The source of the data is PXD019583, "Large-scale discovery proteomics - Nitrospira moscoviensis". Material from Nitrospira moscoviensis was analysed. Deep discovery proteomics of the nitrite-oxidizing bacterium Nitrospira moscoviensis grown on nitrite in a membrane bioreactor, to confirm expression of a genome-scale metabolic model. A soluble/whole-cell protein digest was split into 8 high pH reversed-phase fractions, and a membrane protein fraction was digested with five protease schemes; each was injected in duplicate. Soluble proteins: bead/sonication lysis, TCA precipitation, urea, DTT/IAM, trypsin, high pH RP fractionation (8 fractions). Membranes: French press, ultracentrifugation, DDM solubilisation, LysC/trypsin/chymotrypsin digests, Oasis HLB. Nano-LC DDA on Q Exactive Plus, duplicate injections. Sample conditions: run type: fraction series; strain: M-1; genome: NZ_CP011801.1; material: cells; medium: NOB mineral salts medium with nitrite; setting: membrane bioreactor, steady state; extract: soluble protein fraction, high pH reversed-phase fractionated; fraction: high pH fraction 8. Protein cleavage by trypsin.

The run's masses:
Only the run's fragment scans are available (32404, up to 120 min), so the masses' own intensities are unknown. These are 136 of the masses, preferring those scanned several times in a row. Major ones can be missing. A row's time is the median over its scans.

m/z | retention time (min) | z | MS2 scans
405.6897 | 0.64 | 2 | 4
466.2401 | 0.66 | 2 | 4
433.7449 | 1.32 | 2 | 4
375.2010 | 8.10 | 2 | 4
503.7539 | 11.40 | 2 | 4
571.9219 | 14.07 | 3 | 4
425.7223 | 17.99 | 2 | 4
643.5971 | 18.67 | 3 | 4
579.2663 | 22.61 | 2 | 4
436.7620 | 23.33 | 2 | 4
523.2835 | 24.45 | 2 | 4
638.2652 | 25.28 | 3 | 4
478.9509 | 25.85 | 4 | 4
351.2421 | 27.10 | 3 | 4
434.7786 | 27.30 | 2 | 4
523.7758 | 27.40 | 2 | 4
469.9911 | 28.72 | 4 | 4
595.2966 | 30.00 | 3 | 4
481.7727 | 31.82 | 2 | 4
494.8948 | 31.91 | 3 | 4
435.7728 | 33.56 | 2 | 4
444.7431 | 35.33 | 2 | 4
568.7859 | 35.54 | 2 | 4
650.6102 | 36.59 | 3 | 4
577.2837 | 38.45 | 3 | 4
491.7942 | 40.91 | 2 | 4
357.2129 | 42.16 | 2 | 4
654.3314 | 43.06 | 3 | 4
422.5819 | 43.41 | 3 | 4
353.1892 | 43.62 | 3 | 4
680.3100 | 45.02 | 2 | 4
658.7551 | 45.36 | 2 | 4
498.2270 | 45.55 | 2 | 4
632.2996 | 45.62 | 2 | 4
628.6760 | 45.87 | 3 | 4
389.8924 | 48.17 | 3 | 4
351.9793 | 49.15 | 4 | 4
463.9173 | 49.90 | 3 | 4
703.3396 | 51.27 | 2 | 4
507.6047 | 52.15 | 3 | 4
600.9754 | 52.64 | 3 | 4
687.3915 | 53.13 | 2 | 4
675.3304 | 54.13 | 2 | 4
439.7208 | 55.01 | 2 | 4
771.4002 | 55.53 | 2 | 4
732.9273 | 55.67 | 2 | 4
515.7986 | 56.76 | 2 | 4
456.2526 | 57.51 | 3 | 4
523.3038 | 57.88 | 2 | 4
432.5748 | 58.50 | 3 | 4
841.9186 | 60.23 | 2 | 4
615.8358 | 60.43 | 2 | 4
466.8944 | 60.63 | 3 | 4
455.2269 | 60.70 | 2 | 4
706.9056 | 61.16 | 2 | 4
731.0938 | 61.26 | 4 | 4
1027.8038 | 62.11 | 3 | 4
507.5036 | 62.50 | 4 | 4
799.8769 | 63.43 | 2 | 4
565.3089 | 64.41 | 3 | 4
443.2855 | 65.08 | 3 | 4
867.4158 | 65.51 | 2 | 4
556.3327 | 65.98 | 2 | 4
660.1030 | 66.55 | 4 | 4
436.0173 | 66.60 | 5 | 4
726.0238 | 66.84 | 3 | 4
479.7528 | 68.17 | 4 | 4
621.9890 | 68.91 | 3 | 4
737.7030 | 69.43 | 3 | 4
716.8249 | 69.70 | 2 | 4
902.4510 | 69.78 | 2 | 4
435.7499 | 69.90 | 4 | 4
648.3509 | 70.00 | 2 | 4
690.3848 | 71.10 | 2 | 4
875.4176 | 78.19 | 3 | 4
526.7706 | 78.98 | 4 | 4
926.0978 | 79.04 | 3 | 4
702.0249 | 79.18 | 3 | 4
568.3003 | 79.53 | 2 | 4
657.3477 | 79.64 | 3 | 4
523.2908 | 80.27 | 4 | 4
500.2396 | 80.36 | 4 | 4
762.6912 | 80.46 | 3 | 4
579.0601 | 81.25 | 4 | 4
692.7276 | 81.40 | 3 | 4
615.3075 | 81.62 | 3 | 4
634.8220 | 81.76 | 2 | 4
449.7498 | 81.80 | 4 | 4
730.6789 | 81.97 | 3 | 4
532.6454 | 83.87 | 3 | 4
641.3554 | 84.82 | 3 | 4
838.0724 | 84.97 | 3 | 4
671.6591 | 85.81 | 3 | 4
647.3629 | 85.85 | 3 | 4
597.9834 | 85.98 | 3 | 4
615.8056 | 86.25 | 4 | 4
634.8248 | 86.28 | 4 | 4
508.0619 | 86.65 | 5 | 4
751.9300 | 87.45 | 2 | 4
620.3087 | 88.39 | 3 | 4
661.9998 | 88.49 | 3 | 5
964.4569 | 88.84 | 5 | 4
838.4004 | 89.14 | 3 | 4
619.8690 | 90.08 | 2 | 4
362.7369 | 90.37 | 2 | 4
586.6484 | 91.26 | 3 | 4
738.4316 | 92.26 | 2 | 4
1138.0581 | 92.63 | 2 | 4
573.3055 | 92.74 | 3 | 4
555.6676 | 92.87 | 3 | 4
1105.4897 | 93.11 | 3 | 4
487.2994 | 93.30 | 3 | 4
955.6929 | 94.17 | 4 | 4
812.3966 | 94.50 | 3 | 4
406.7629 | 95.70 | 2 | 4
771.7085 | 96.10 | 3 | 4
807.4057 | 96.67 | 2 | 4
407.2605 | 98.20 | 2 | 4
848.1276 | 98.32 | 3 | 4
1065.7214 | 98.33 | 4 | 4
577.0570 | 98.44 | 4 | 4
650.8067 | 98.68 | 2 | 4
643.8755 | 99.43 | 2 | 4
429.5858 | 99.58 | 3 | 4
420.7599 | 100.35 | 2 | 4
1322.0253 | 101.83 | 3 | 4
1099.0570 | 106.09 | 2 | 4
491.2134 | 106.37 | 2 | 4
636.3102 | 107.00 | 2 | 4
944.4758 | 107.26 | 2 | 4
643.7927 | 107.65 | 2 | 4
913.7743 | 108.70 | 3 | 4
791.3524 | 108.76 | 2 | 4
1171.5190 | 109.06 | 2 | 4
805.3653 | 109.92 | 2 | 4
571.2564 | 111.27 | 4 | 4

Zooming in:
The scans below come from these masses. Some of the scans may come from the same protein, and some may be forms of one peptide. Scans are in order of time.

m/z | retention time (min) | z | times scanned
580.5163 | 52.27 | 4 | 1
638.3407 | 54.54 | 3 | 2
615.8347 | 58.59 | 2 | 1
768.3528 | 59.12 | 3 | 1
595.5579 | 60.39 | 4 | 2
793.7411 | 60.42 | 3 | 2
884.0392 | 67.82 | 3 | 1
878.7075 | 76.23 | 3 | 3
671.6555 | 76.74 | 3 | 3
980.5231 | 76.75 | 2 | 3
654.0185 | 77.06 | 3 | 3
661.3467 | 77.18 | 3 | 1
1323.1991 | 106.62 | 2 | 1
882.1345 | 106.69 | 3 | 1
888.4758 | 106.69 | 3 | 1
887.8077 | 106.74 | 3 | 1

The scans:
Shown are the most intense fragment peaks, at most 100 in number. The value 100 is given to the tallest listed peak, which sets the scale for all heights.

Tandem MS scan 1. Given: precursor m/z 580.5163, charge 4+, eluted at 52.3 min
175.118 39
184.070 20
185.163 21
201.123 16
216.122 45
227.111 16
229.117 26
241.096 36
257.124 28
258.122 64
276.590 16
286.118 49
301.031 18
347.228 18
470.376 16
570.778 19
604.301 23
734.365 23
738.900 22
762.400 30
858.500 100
Peak identities:
m/z 229.12: b2
m/z 604.30: y10^2
m/z 738.90: y13^2
m/z 347.23: y3
m/z 201.12: a2
Sequence: IDC[Carbamidomethyl]C[Carbamidomethyl]M[Oxidation]FIGVHC[Carbamidomethyl]HQANLSLK (confidence 0.60)

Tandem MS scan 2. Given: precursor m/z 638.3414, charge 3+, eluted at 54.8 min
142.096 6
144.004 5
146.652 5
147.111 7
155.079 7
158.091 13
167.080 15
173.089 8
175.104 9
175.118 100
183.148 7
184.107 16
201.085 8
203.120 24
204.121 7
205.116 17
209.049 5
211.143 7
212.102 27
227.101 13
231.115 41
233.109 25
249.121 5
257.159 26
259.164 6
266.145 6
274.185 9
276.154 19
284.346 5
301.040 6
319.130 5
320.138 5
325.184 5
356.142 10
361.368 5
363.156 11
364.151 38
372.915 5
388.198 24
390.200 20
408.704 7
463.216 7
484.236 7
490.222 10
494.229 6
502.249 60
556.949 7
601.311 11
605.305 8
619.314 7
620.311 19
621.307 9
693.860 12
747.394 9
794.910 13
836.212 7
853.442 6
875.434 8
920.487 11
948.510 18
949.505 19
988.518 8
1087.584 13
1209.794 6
Peak identities:
m/z 502.25: y4
m/z 276.15: y2
m/z 794.91: y15^2
m/z 601.31: y5
m/z 875.43: b17-17^2
m/z 147.11: y1
m/z 183.15: a2
m/z 484.24: y4-18
m/z 211.14: b2
m/z 408.70: b8^2
m/z 325.18: b3
Sequence: LPNPGEAHINGVIVPEEK (confidence 0.90)

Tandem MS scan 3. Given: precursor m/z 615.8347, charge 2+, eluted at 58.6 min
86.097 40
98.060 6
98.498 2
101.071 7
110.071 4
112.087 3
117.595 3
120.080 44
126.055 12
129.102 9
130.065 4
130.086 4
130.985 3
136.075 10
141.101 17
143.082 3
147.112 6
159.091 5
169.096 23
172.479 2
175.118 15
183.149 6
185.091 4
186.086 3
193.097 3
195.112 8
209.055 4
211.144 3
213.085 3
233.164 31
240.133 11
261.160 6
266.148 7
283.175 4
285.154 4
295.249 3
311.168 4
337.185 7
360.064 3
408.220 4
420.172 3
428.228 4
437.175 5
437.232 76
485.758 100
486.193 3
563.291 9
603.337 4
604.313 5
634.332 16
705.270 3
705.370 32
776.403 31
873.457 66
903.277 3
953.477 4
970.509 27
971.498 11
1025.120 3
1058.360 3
Peak identities:
m/z 485.76: y10^2
m/z 437.23: y9^2
m/z 873.46: y9
m/z 120.08: F immonium
m/z 86.10: L/I immonium
m/z 705.37: y7
m/z 776.40: y8
m/z 233.16: a2
m/z 970.51: y10
m/z 169.10: internal-PA
m/z 141.10: internal-PA-28
m/z 634.33: y6
m/z 175.12: y1
m/z 240.13: internal-PAA
m/z 563.29: y5
m/z 195.11: internal-PP
m/z 337.19: internal-PPAA
m/z 266.15: internal-PPA
m/z 261.16: b2
m/z 183.15: internal-LP-28
m/z 428.23: y9-18^2
m/z 311.17: internal-PAAA
m/z 408.22: internal-PPAAA
m/z 953.48: y10-17
m/z 112.09: R-17 immonium
m/z 143.08: internal-AA
m/z 211.14: internal-LP
Sequence: FLPPAAASMGIR (confidence 0.99)

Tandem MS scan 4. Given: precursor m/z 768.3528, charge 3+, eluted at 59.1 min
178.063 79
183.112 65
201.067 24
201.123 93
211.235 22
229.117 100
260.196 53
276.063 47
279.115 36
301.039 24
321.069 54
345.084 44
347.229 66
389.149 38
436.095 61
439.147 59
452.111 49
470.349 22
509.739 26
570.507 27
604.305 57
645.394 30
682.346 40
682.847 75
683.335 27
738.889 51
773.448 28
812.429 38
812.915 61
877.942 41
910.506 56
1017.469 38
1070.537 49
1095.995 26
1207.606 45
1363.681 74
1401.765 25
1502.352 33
Peak identities:
m/z 229.12: b2
m/z 201.12: a2
m/z 1363.68: y12
m/z 347.23: y3
m/z 436.10: internal-DC[Carbamidomethyl]C[Carbamidomethyl]
m/z 439.15: internal-C[Carbamidomethyl]MF
m/z 604.31: y10^2
m/z 910.51: y8
m/z 321.07: internal-C[Carbamidomethyl]C[Carbamidomethyl]
m/z 260.20: y2
m/z 738.89: y13^2
m/z 1070.54: y9
m/z 452.11: internal-C[Carbamidomethyl]C[Carbamidomethyl]M
m/z 276.06: internal-DC[Carbamidomethyl]
m/z 1207.61: y10
m/z 877.94: y15^2
m/z 682.35: y12^2
m/z 812.43: y14^2
m/z 389.15: b3
m/z 279.12: internal-MF
m/z 645.39: y6
m/z 773.45: y7
Sequence: IDC[Carbamidomethyl]C[Carbamidomethyl]MFIGVHC[Carbamidomethyl]HQANLSLK (confidence 0.99)

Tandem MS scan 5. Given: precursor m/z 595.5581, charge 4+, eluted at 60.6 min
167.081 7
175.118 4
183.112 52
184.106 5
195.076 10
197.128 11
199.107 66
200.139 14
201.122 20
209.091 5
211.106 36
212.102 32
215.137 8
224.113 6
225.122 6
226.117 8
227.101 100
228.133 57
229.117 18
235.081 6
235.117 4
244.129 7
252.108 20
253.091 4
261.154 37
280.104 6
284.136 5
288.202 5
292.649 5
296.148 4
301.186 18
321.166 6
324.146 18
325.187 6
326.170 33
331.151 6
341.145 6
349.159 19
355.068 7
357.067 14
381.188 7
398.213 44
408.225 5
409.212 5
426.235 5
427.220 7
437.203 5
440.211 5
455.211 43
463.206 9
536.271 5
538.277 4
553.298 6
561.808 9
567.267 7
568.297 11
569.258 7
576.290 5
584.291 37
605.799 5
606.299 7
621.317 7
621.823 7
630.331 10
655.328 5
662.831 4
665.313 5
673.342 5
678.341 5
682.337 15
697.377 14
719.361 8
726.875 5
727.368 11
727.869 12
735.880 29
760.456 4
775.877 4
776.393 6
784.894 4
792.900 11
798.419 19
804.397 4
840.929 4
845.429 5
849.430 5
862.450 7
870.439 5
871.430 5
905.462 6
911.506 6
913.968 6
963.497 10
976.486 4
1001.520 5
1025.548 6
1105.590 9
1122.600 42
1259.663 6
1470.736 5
Peak identities:
m/z 227.10: internal-PE
m/z 199.11: internal-PE-28
m/z 228.13: b2
m/z 398.21: y3
m/z 455.21: internal-PEVE
m/z 1122.60: y9
m/z 261.15: y2
m/z 584.29: y4
m/z 211.11: b2-17
m/z 326.17: internal-PEV
m/z 212.10: internal-NP
m/z 735.88: y12^2
m/z 201.12: internal-EV-28
m/z 252.11: internal-NH
m/z 349.16: internal-PNH
m/z 798.42: y6
m/z 324.15: internal-WH
m/z 229.12: internal-EV
m/z 682.34: b6
m/z 200.14: a2
m/z 697.38: y5
m/z 727.87: y12-17^2 iso1
m/z 197.13: internal-LT-18
m/z 568.30: internal-PEVEI
m/z 792.90: y13^2
m/z 727.37: y12-17^2
m/z 630.33: y10^2
m/z 963.50: y16^2
m/z 561.81: y9^2
m/z 463.21: internal-NPNH
m/z 215.14: internal-LT
m/z 381.19: y3-17
m/z 244.13: y2-17
m/z 621.82: y10-17^2
m/z 567.27: y4-17
m/z 553.30: b5
m/z 913.97: y15^2
m/z 325.19: b3
m/z 911.51: y7
m/z 224.11: internal-NH-28
m/z 1025.55: y8
m/z 341.15: internal-NPE
m/z 1259.66: y10
m/z 292.65: y4^2
m/z 726.88: y12-18^2
m/z 665.31: b6-17
m/z 536.27: b5-17
m/z 440.21: internal-NPEV
m/z 209.09: internal-PE-18
m/z 426.24: internal-PNLT
m/z 437.20: b4-17
m/z 184.11: internal-NP-28
m/z 673.34: internal-PNHPNL
m/z 284.14: y4-17^2
m/z 296.15: internal-WH-28
m/z 840.93: y14-17^2
m/z 235.12: internal-HP
m/z 538.28: internal-TIWH
Sequence: INPEVEINPNHPNLTIWHNK (confidence 0.99)

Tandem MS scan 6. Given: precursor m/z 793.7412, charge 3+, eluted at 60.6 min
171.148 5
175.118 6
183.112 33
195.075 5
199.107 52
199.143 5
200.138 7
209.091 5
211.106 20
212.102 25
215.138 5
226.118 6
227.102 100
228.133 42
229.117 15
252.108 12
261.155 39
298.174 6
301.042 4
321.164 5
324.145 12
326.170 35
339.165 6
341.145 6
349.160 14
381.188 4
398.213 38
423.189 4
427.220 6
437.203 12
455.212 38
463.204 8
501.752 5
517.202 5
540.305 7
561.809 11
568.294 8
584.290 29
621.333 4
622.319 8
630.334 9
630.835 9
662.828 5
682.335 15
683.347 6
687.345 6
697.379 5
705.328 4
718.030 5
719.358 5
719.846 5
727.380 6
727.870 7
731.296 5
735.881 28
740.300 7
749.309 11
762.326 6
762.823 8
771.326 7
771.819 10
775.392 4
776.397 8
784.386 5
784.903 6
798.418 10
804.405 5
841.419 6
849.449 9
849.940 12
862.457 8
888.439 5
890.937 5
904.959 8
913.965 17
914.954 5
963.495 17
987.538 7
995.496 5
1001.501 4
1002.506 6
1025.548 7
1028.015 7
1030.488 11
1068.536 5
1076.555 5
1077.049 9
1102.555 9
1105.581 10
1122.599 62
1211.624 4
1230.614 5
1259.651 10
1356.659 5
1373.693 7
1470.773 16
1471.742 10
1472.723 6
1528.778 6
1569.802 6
Same neutral mass as scan 5, at another charge and at about the same time. Shared peaks include that scan's y8, y9, y9^2, y10, y10^2, y12^2, y15^2 and y16^2.
Peak identities:
m/z 227.10: internal-PE
m/z 1122.60: y9
m/z 199.11: internal-PE-28
m/z 228.13: b2
m/z 261.16: y2
m/z 398.21: y3
m/z 455.21: internal-PEVE
m/z 326.17: internal-PEV
m/z 584.29: y4
m/z 735.88: y12^2
m/z 212.10: internal-NP
m/z 211.11: b2-17
m/z 963.50: y16^2
m/z 913.97: y15^2
m/z 1470.77: y12
m/z 682.34: b6
m/z 229.12: internal-EV
m/z 349.16: internal-PNH
m/z 324.15: internal-WH
m/z 252.11: internal-NH
m/z 437.20: b4-17
m/z 561.81: y9^2
m/z 1259.65: y10
m/z 1105.58: y9-17
m/z 798.42: y6
m/z 630.84: y10^2 iso1
m/z 849.45: y14^2
m/z 1077.05: y18^2 iso1
m/z 630.33: y10^2
m/z 1102.56: b10-18
m/z 904.96: y15-18^2
m/z 463.20: internal-NPNH
m/z 568.29: internal-PEVEI
m/z 200.14: a2
m/z 1028.02: y17^2
m/z 1373.69: y11
m/z 1025.55: y8
m/z 687.35: y11^2
m/z 341.15: internal-NPE
m/z 727.38: y12-17^2
m/z 784.39: y13-17^2
m/z 718.03: y18^3
m/z 1076.56: y18^2
m/z 697.38: y5
m/z 1356.66: y11-17
m/z 215.14: internal-LT
m/z 209.09: internal-PE-18
m/z 381.19: y3-17
m/z 621.33: y10-18^2
Sequence: INPEVEINPNHPNLTIWHNK (confidence 0.99)

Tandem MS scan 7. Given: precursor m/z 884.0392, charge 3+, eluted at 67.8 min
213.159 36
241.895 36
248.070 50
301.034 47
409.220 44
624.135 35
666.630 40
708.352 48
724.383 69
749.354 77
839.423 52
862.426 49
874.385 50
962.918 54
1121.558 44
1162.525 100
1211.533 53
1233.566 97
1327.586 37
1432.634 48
Peak identities:
m/z 1162.53: y10
m/z 1233.57: y11
m/z 724.38: y6
m/z 839.42: y7
m/z 409.22: y3
Sequence: GGTSC[Carbamidomethyl]YTIAM[Oxidation]C[Carbamidomethyl]AQAGHEDAMLSFR (confidence 0.60)

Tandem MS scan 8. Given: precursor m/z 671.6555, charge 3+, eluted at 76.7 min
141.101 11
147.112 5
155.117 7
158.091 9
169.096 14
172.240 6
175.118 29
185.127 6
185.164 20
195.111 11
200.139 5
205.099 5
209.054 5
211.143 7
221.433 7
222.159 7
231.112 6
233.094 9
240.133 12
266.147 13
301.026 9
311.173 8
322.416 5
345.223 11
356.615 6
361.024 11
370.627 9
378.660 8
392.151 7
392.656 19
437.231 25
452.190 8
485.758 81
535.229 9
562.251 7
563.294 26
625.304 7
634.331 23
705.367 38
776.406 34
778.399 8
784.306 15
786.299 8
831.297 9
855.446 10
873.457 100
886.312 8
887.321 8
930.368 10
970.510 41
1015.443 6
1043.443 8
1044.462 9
Against scan 3, the neutral mass is about 782.29 Da heavier. Recurring here: that scan's y5, y6, y7, y8, y9, y9^2, y10 and y10^2. Moved by the same mass: scan 3's b2 to 1043.44 (b9 here).
Peak identities:
m/z 873.46: y9
m/z 485.76: y10^2
m/z 970.51: y10
m/z 705.37: y7
m/z 776.41: y8
m/z 175.12: y1
m/z 563.29: y5
m/z 437.23: y9^2
m/z 634.33: y6
m/z 185.16: a2
m/z 169.10: internal-PA
m/z 266.15: internal-PPA
m/z 240.13: internal-PAA
m/z 195.11: internal-PP
m/z 345.22: y3
m/z 141.10: internal-PA-28
m/z 930.37: b8
m/z 855.45: y9-18
m/z 158.09: y1-17
m/z 1043.44: b9
m/z 392.15: b7^2
m/z 211.14: internal-LP
Sequence: VLPGPEHFLPPAAASMGIR, carrying an iron(III) ion in place of three protons (+52.911 Da) at an undetermined site (confidence 0.90)

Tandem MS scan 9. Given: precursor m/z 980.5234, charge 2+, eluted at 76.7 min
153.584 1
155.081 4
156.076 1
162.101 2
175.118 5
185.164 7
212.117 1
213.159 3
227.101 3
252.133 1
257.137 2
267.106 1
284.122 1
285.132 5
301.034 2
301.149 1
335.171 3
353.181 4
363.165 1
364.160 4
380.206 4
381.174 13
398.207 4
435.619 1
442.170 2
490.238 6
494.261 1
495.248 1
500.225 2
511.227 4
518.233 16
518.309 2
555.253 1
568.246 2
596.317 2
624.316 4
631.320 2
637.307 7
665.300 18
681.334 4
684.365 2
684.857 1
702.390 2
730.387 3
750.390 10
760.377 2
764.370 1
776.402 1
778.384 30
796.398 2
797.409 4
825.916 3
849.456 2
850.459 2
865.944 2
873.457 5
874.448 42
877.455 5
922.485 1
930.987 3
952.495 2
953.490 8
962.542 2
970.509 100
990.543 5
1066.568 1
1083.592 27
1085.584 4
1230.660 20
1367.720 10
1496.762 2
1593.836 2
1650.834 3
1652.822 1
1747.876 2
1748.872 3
Relative to scan 8, this peptide measures about 52.91 Da lighter. The peaks in common include that scan's y1, y8, y9 and y10. Moved by the same mass: that scan's b8 to 877.46, b9 to 990.54.
Peak identities:
m/z 970.51: y10
m/z 874.45: y17^2
m/z 1083.59: y11
m/z 1230.66: y12
m/z 665.30: internal-PGPEHF
m/z 518.23: internal-PGPEH
m/z 381.17: internal-PGPE
m/z 1367.72: y13
m/z 953.49: y10-17
m/z 185.16: a2
m/z 990.54: b9
m/z 285.13: internal-HF
m/z 175.12: y1
m/z 873.46: y9
m/z 877.46: b8
m/z 364.16: internal-PEH
m/z 511.23: internal-PEHF
m/z 797.41: y15^2
m/z 155.08: internal-PG
m/z 1650.83: y16
m/z 1748.87: y17 iso1
m/z 930.99: y18^2
m/z 213.16: b2
m/z 730.39: b7
m/z 227.10: internal-PE
m/z 825.92: y16^2
m/z 1747.88: y17
m/z 684.37: y13^2
m/z 1496.76: y14
m/z 952.50: y10-18
m/z 257.14: internal-HF-28
m/z 962.54: a9
m/z 702.39: a7
m/z 850.46: a8 iso1
m/z 849.46: a8
m/z 267.11: internal-EH
m/z 776.40: y8
m/z 252.13: internal-PGP
m/z 1066.57: y11-17
m/z 284.12: internal-GPE
m/z 301.15: internal-AAAS
Sequence: VLPGPEHFLPPAAASMGIR (confidence 0.99)

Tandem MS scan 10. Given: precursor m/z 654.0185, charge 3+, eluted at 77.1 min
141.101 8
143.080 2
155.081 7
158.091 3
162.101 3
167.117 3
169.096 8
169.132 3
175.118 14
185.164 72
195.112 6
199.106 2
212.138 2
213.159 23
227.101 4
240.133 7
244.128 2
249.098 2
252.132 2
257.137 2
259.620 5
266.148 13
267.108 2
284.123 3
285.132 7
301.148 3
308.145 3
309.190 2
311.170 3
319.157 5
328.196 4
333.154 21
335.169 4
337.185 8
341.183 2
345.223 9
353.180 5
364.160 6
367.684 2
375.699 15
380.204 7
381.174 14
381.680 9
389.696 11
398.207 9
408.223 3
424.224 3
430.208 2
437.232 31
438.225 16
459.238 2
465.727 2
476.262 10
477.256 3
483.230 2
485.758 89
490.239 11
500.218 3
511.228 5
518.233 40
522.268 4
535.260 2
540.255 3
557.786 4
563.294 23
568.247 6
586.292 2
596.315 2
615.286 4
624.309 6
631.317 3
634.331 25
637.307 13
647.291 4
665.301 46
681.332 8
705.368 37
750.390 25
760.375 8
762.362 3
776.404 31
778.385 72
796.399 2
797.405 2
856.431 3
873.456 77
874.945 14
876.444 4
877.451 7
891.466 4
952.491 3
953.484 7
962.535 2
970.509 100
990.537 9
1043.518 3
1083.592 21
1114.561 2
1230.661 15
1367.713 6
Same neutral mass as scan 9, at another charge and at about the same time. The peaks in common include that scan's y1, y8, y9, y10, y11, y12, y13 and y15^2.
Peak identities:
m/z 970.51: y10
m/z 485.76: y10^2
m/z 873.46: y9
m/z 185.16: a2
m/z 665.30: internal-PGPEHF
m/z 518.23: internal-PGPEH
m/z 705.37: y7
m/z 437.23: y9^2
m/z 776.40: y8
m/z 634.33: y6
m/z 563.29: y5
m/z 213.16: b2
m/z 1083.59: y11
m/z 1230.66: y12
m/z 381.17: internal-PGPE
m/z 175.12: y1
m/z 266.15: internal-PPA
m/z 476.26: y4
m/z 345.22: y3
m/z 990.54: b9
m/z 141.10: internal-PA-28
m/z 169.10: internal-PA
m/z 337.19: internal-PPAA
m/z 155.08: internal-PG
m/z 877.45: b8
m/z 240.13: internal-PAA
m/z 285.13: internal-HF
m/z 953.48: y10-17
m/z 364.16: internal-PEH
m/z 1367.71: y13
m/z 195.11: internal-PP
m/z 624.31: internal-PEHFL
m/z 511.23: internal-PEHF
m/z 227.10: internal-PE
m/z 328.20: y3-17
m/z 856.43: y9-17
m/z 158.09: y1-17
m/z 952.49: y10-18
m/z 167.12: internal-PP-28
m/z 284.12: internal-GPE
m/z 408.22: internal-PPAAA
m/z 301.15: internal-AAAS
m/z 311.17: internal-PAAA
m/z 257.14: internal-HF-28
m/z 459.24: y4-17
m/z 797.41: y15^2
m/z 962.54: a9
m/z 267.11: internal-EH
m/z 143.08: internal-AA
m/z 252.13: internal-PGP
m/z 249.10: internal-EH-18
m/z 199.11: internal-PE-28
Sequence: VLPGPEHFLPPAAASMGIR (confidence 0.99)

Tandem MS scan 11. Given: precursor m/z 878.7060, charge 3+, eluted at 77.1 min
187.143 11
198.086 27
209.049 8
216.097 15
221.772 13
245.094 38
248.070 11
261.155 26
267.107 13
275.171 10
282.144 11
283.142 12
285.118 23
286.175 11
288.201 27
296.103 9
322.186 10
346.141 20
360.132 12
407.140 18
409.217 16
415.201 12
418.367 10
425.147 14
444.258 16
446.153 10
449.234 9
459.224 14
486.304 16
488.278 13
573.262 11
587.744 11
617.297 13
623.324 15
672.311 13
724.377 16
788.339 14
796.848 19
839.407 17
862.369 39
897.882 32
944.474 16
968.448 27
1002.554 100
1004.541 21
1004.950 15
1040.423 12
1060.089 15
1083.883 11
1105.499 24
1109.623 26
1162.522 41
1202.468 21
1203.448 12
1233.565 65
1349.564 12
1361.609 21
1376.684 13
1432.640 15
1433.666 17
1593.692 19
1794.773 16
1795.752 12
Peak identities:
m/z 1233.57: y11
m/z 1162.52: y10
m/z 862.37: y15^2
m/z 897.88: y16^2
m/z 968.45: y8
m/z 198.09: b3-18
m/z 1105.50: y9
m/z 285.12: b4-18
m/z 1202.47: b11
m/z 1361.61: y12
m/z 796.85: y14^2
m/z 407.14: internal-C[Carbamidomethyl]YT-18
m/z 839.41: y7
m/z 1794.77: y16
m/z 724.38: y6
m/z 409.22: y3
m/z 1432.64: y13
m/z 1004.95: y18^2
m/z 216.10: b3
m/z 788.34: y14-17^2
m/z 425.15: internal-C[Carbamidomethyl]YT
m/z 267.11: internal-HE
m/z 672.31: y12-18^2
m/z 360.13: internal-C[Carbamidomethyl]AQ
m/z 573.26: y10-17^2
m/z 248.07: internal-SC[Carbamidomethyl]
m/z 286.18: internal-TIA
m/z 322.19: y2
m/z 449.23: internal-YTIA
Sequence: GGTSC[Carbamidomethyl]YTIAMC[Carbamidomethyl]AQAGHEDAMLSFR (confidence 0.99)

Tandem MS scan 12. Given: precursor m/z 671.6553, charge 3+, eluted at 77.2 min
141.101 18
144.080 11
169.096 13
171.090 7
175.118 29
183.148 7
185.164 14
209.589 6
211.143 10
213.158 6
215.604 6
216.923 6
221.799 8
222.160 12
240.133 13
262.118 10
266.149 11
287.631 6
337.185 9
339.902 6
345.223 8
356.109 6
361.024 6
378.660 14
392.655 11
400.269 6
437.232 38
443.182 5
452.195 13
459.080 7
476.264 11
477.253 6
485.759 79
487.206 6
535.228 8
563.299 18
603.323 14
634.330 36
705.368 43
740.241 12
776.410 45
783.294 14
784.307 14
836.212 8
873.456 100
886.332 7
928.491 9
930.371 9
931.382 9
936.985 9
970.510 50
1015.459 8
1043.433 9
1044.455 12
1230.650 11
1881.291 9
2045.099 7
The same precursor as scan 8 and at about the same time. Recurring here: that scan's y5, y6, y7, y8, y9, y9^2, y10 and y10^2.
Peak identities:
m/z 873.46: y9
m/z 485.76: y10^2
m/z 970.51: y10
m/z 776.41: y8
m/z 705.37: y7
m/z 437.23: y9^2
m/z 634.33: y6
m/z 175.12: y1
m/z 563.30: y5
m/z 141.10: internal-PA-28
m/z 185.16: a2
m/z 783.29: b7
m/z 240.13: internal-PAA
m/z 169.10: internal-PA
m/z 266.15: internal-PPA
m/z 1230.65: y12
m/z 476.26: y4
m/z 211.14: internal-LP
m/z 337.19: internal-PPAA
m/z 931.38: b8 iso1
m/z 1043.43: b9
m/z 930.37: b8
m/z 1015.46: a9
m/z 345.22: y3
m/z 183.15: internal-LP-28
m/z 477.25: y10-17^2
m/z 213.16: b2
Sequence: VLPGPEHFLPPAAASMGIR with an iron(III) ion in place of three protons (+52.911 Da) (unlocalised) (confidence 0.90)

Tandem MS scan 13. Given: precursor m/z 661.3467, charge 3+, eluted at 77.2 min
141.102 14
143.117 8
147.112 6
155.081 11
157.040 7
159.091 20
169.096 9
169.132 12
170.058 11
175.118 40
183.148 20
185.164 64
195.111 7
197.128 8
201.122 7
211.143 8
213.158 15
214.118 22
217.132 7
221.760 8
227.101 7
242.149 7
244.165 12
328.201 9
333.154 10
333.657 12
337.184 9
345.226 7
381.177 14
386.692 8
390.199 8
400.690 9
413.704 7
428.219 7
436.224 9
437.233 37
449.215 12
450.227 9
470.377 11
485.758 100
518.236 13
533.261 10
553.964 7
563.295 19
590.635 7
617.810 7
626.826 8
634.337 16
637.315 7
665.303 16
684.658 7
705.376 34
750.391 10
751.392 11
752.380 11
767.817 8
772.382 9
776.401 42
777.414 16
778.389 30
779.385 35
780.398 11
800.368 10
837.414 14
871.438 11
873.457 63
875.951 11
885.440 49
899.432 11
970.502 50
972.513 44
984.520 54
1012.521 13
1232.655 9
Relative to scan 10, the neutral mass is about 21.98 Da heavier. Shared peaks include scan 10's y5, y6, y7, y8, y9, y9^2, y10 and y10^2. Shifted by that mass: scan 10's b8 to 899.43, b9 to 1012.52.
Peak identities:
m/z 485.76: y10^2
m/z 185.16: a2
m/z 873.46: y9
m/z 984.52: a9
m/z 970.50: y10
m/z 885.44: y17^2
m/z 776.40: y8
m/z 175.12: y1
m/z 437.23: y9^2
m/z 705.38: y7
m/z 214.12: internal-AAA
m/z 183.15: internal-LP-28
m/z 563.30: y5
m/z 634.34: y6
m/z 213.16: b2
m/z 141.10: internal-PA-28
m/z 1012.52: b9
m/z 752.38: b7
m/z 871.44: a8
m/z 899.43: b8
m/z 155.08: internal-PG
m/z 337.18: internal-PPAA
m/z 169.10: internal-PA
m/z 450.23: b8^2
m/z 328.20: y3-17
m/z 211.14: internal-LP
m/z 345.23: y3
m/z 195.11: internal-PP
Sequence: VLPGPEHFLPPAAASMGIR plus a sodium ion in place of a proton (+21.982 Da), site not determined (confidence 0.90)

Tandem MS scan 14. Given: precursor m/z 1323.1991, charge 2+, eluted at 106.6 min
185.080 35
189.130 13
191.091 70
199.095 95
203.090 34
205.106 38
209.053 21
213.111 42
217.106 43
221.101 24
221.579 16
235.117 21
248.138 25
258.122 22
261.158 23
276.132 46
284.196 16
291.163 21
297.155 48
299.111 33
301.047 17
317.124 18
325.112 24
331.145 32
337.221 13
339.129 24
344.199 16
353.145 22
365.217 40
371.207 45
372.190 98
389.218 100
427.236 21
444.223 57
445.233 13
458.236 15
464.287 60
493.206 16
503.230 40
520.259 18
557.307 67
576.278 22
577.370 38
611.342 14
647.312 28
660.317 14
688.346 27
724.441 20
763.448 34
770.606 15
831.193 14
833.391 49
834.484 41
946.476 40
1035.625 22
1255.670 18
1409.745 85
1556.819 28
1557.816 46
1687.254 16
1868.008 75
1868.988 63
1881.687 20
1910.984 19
Peak identities:
m/z 389.22: b3
m/z 372.19: b3-17
m/z 1409.75: y12
m/z 1868.01: y16
m/z 464.29: internal-PGPLV
m/z 833.39: y6
m/z 1557.82: y13 iso1
m/z 276.13: b2
m/z 371.21: b3-18
m/z 365.22: internal-PGPL
m/z 946.48: y7
m/z 503.23: b4-17
m/z 577.37: internal-PGPLVL
m/z 1556.82: y13
m/z 647.31: y5
m/z 248.14: a2
m/z 576.28: y4
m/z 258.12: b2-18
m/z 520.26: b4
m/z 1255.67: y10
m/z 660.32: b6-18
Sequence: QFLMASVPTIFPGPLVLWAWNEK via the M+1 peak (confidence 0.98)

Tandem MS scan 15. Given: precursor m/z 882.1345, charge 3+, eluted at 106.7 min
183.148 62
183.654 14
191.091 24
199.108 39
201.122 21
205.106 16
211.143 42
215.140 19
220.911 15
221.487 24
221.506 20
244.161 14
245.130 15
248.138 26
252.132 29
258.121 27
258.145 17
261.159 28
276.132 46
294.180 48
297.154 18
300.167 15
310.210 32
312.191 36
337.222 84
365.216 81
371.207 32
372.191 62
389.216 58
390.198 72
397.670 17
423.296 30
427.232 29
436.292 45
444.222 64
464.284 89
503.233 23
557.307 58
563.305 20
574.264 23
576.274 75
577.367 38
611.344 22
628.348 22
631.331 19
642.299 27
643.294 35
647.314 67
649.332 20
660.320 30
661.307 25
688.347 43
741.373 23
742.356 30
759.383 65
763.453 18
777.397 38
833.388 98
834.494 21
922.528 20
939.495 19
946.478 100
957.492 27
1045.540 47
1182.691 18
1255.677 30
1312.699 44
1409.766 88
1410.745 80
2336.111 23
Peak identities:
m/z 946.48: y7
m/z 833.39: y6
m/z 464.28: internal-PGPLV
m/z 1409.77: y12
m/z 365.22: internal-PGPL
m/z 576.27: y4
m/z 390.20: y3
m/z 647.31: y5
m/z 759.38: b7-18
m/z 372.19: b3-17
m/z 183.15: internal-PL-28
m/z 389.22: b3
m/z 294.18: internal-PTI-18
m/z 1045.54: y8
m/z 276.13: b2
m/z 1312.70: y11
m/z 211.14: internal-PL
m/z 199.11: internal-PT
m/z 777.40: b7
m/z 577.37: internal-PGPLVL
m/z 312.19: internal-PTI
m/z 371.21: b3-18
m/z 310.21: internal-PLV
m/z 660.32: b6-18
m/z 423.30: internal-PLVL
m/z 1255.68: y10
m/z 252.13: internal-PGP
m/z 261.16: internal-FL
m/z 258.12: b2-18
m/z 957.49: b9-18
m/z 248.14: a2
m/z 661.31: b6-17
m/z 574.26: b5-17
m/z 503.23: b4-17
m/z 628.35: y10^2
m/z 215.14: internal-TI
m/z 258.15: y2-18
m/z 300.17: internal-LW
m/z 245.13: internal-LM
Sequence: QFLMASVPTIFPGPLVLWAWNEK (confidence 0.99)

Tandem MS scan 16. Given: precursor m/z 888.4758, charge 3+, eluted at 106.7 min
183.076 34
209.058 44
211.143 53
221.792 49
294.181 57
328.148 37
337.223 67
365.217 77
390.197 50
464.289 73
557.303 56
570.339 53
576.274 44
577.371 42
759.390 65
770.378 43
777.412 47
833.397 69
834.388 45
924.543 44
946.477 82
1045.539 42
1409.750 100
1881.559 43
Peak identities:
m/z 1409.75: y12
m/z 946.48: y7
m/z 365.22: internal-PGPL
m/z 833.40: y6
m/z 390.20: y3
m/z 576.27: y4
m/z 1045.54: y8
m/z 577.37: internal-PGPLVL
Sequence: QFLM[Oxidation]ASVPTIFPGPLVLWAWNEK via the M+3 peak (confidence 0.85)

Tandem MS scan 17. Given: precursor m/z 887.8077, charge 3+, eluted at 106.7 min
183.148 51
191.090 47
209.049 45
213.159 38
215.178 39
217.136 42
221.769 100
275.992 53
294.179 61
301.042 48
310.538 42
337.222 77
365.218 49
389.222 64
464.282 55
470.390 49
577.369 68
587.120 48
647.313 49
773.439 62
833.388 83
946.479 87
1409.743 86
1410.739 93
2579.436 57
Peak identities:
m/z 1410.74: y12 iso1
m/z 946.48: y7
m/z 1409.74: y12
m/z 833.39: y6
m/z 577.37: internal-PGPLVL
m/z 389.22: b3
m/z 464.28: internal-PGPLV
m/z 647.31: y5
m/z 365.22: internal-PGPL
Sequence: QFLM[Oxidation]ASVPTIFPGPLVLWAWNEK via the M+1 peak (confidence 0.60)

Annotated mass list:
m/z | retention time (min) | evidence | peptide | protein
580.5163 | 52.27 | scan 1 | IDC[Carbamidomethyl]C[Carbamidomethyl]M[Oxidation]FIGVHC[Carbamidomethyl]HQANLSLK (uncertain) | porD, if the peptide is right
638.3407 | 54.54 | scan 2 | LPNPGEAHINGVIVPEEK | porD
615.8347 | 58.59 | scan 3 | FLPPAAASMGIR | porD
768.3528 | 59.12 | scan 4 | IDC[Carbamidomethyl]C[Carbamidomethyl]MFIGVHC[Carbamidomethyl]HQANLSLK | porD
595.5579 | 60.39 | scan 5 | INPEVEINPNHPNLTIWHNK | porD
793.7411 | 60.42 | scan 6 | INPEVEINPNHPNLTIWHNK | porD
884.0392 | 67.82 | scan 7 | GGTSC[Carbamidomethyl]YTIAM[Oxidation]C[Carbamidomethyl]AQAGHEDAMLSFR (uncertain) | porD, if the peptide is right
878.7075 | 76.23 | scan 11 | GGTSC[Carbamidomethyl]YTIAMC[Carbamidomethyl]AQAGHEDAMLSFR | porD
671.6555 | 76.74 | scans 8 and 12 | VLPGPEHFLPPAAASMGIR with an iron(III) ion in place of three protons (+52.911 Da) (unlocalised) | porD
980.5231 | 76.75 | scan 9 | VLPGPEHFLPPAAASMGIR | porD
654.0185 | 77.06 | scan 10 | VLPGPEHFLPPAAASMGIR | porD
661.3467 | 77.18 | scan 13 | VLPGPEHFLPPAAASMGIR plus a sodium ion in place of a proton (+21.982 Da), site not determined | porD
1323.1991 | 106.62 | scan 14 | QFLMASVPTIFPGPLVLWAWNEK via the M+1 peak | porD
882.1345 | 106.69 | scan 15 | QFLMASVPTIFPGPLVLWAWNEK | porD
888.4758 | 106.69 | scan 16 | QFLM[Oxidation]ASVPTIFPGPLVLWAWNEK via the M+3 peak | porD
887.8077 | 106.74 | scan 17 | QFLM[Oxidation]ASVPTIFPGPLVLWAWNEK via the M+1 peak (uncertain) | porD, if the peptide is right

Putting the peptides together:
- Scans 2, 3, 4, 5, 6, 8, 9, 10, 11, 12, 13, 14, 15 and 16: 7 peptides of Pyruvate:ferredoxin oxidoreductase delta subunit (PorD) (porD, A0A0K2G8I3). These scans cover residues 6-42, 50-72, 112-150 and 154-177 of its 210 residues. Scans 1, 7 and 17 may belong here too.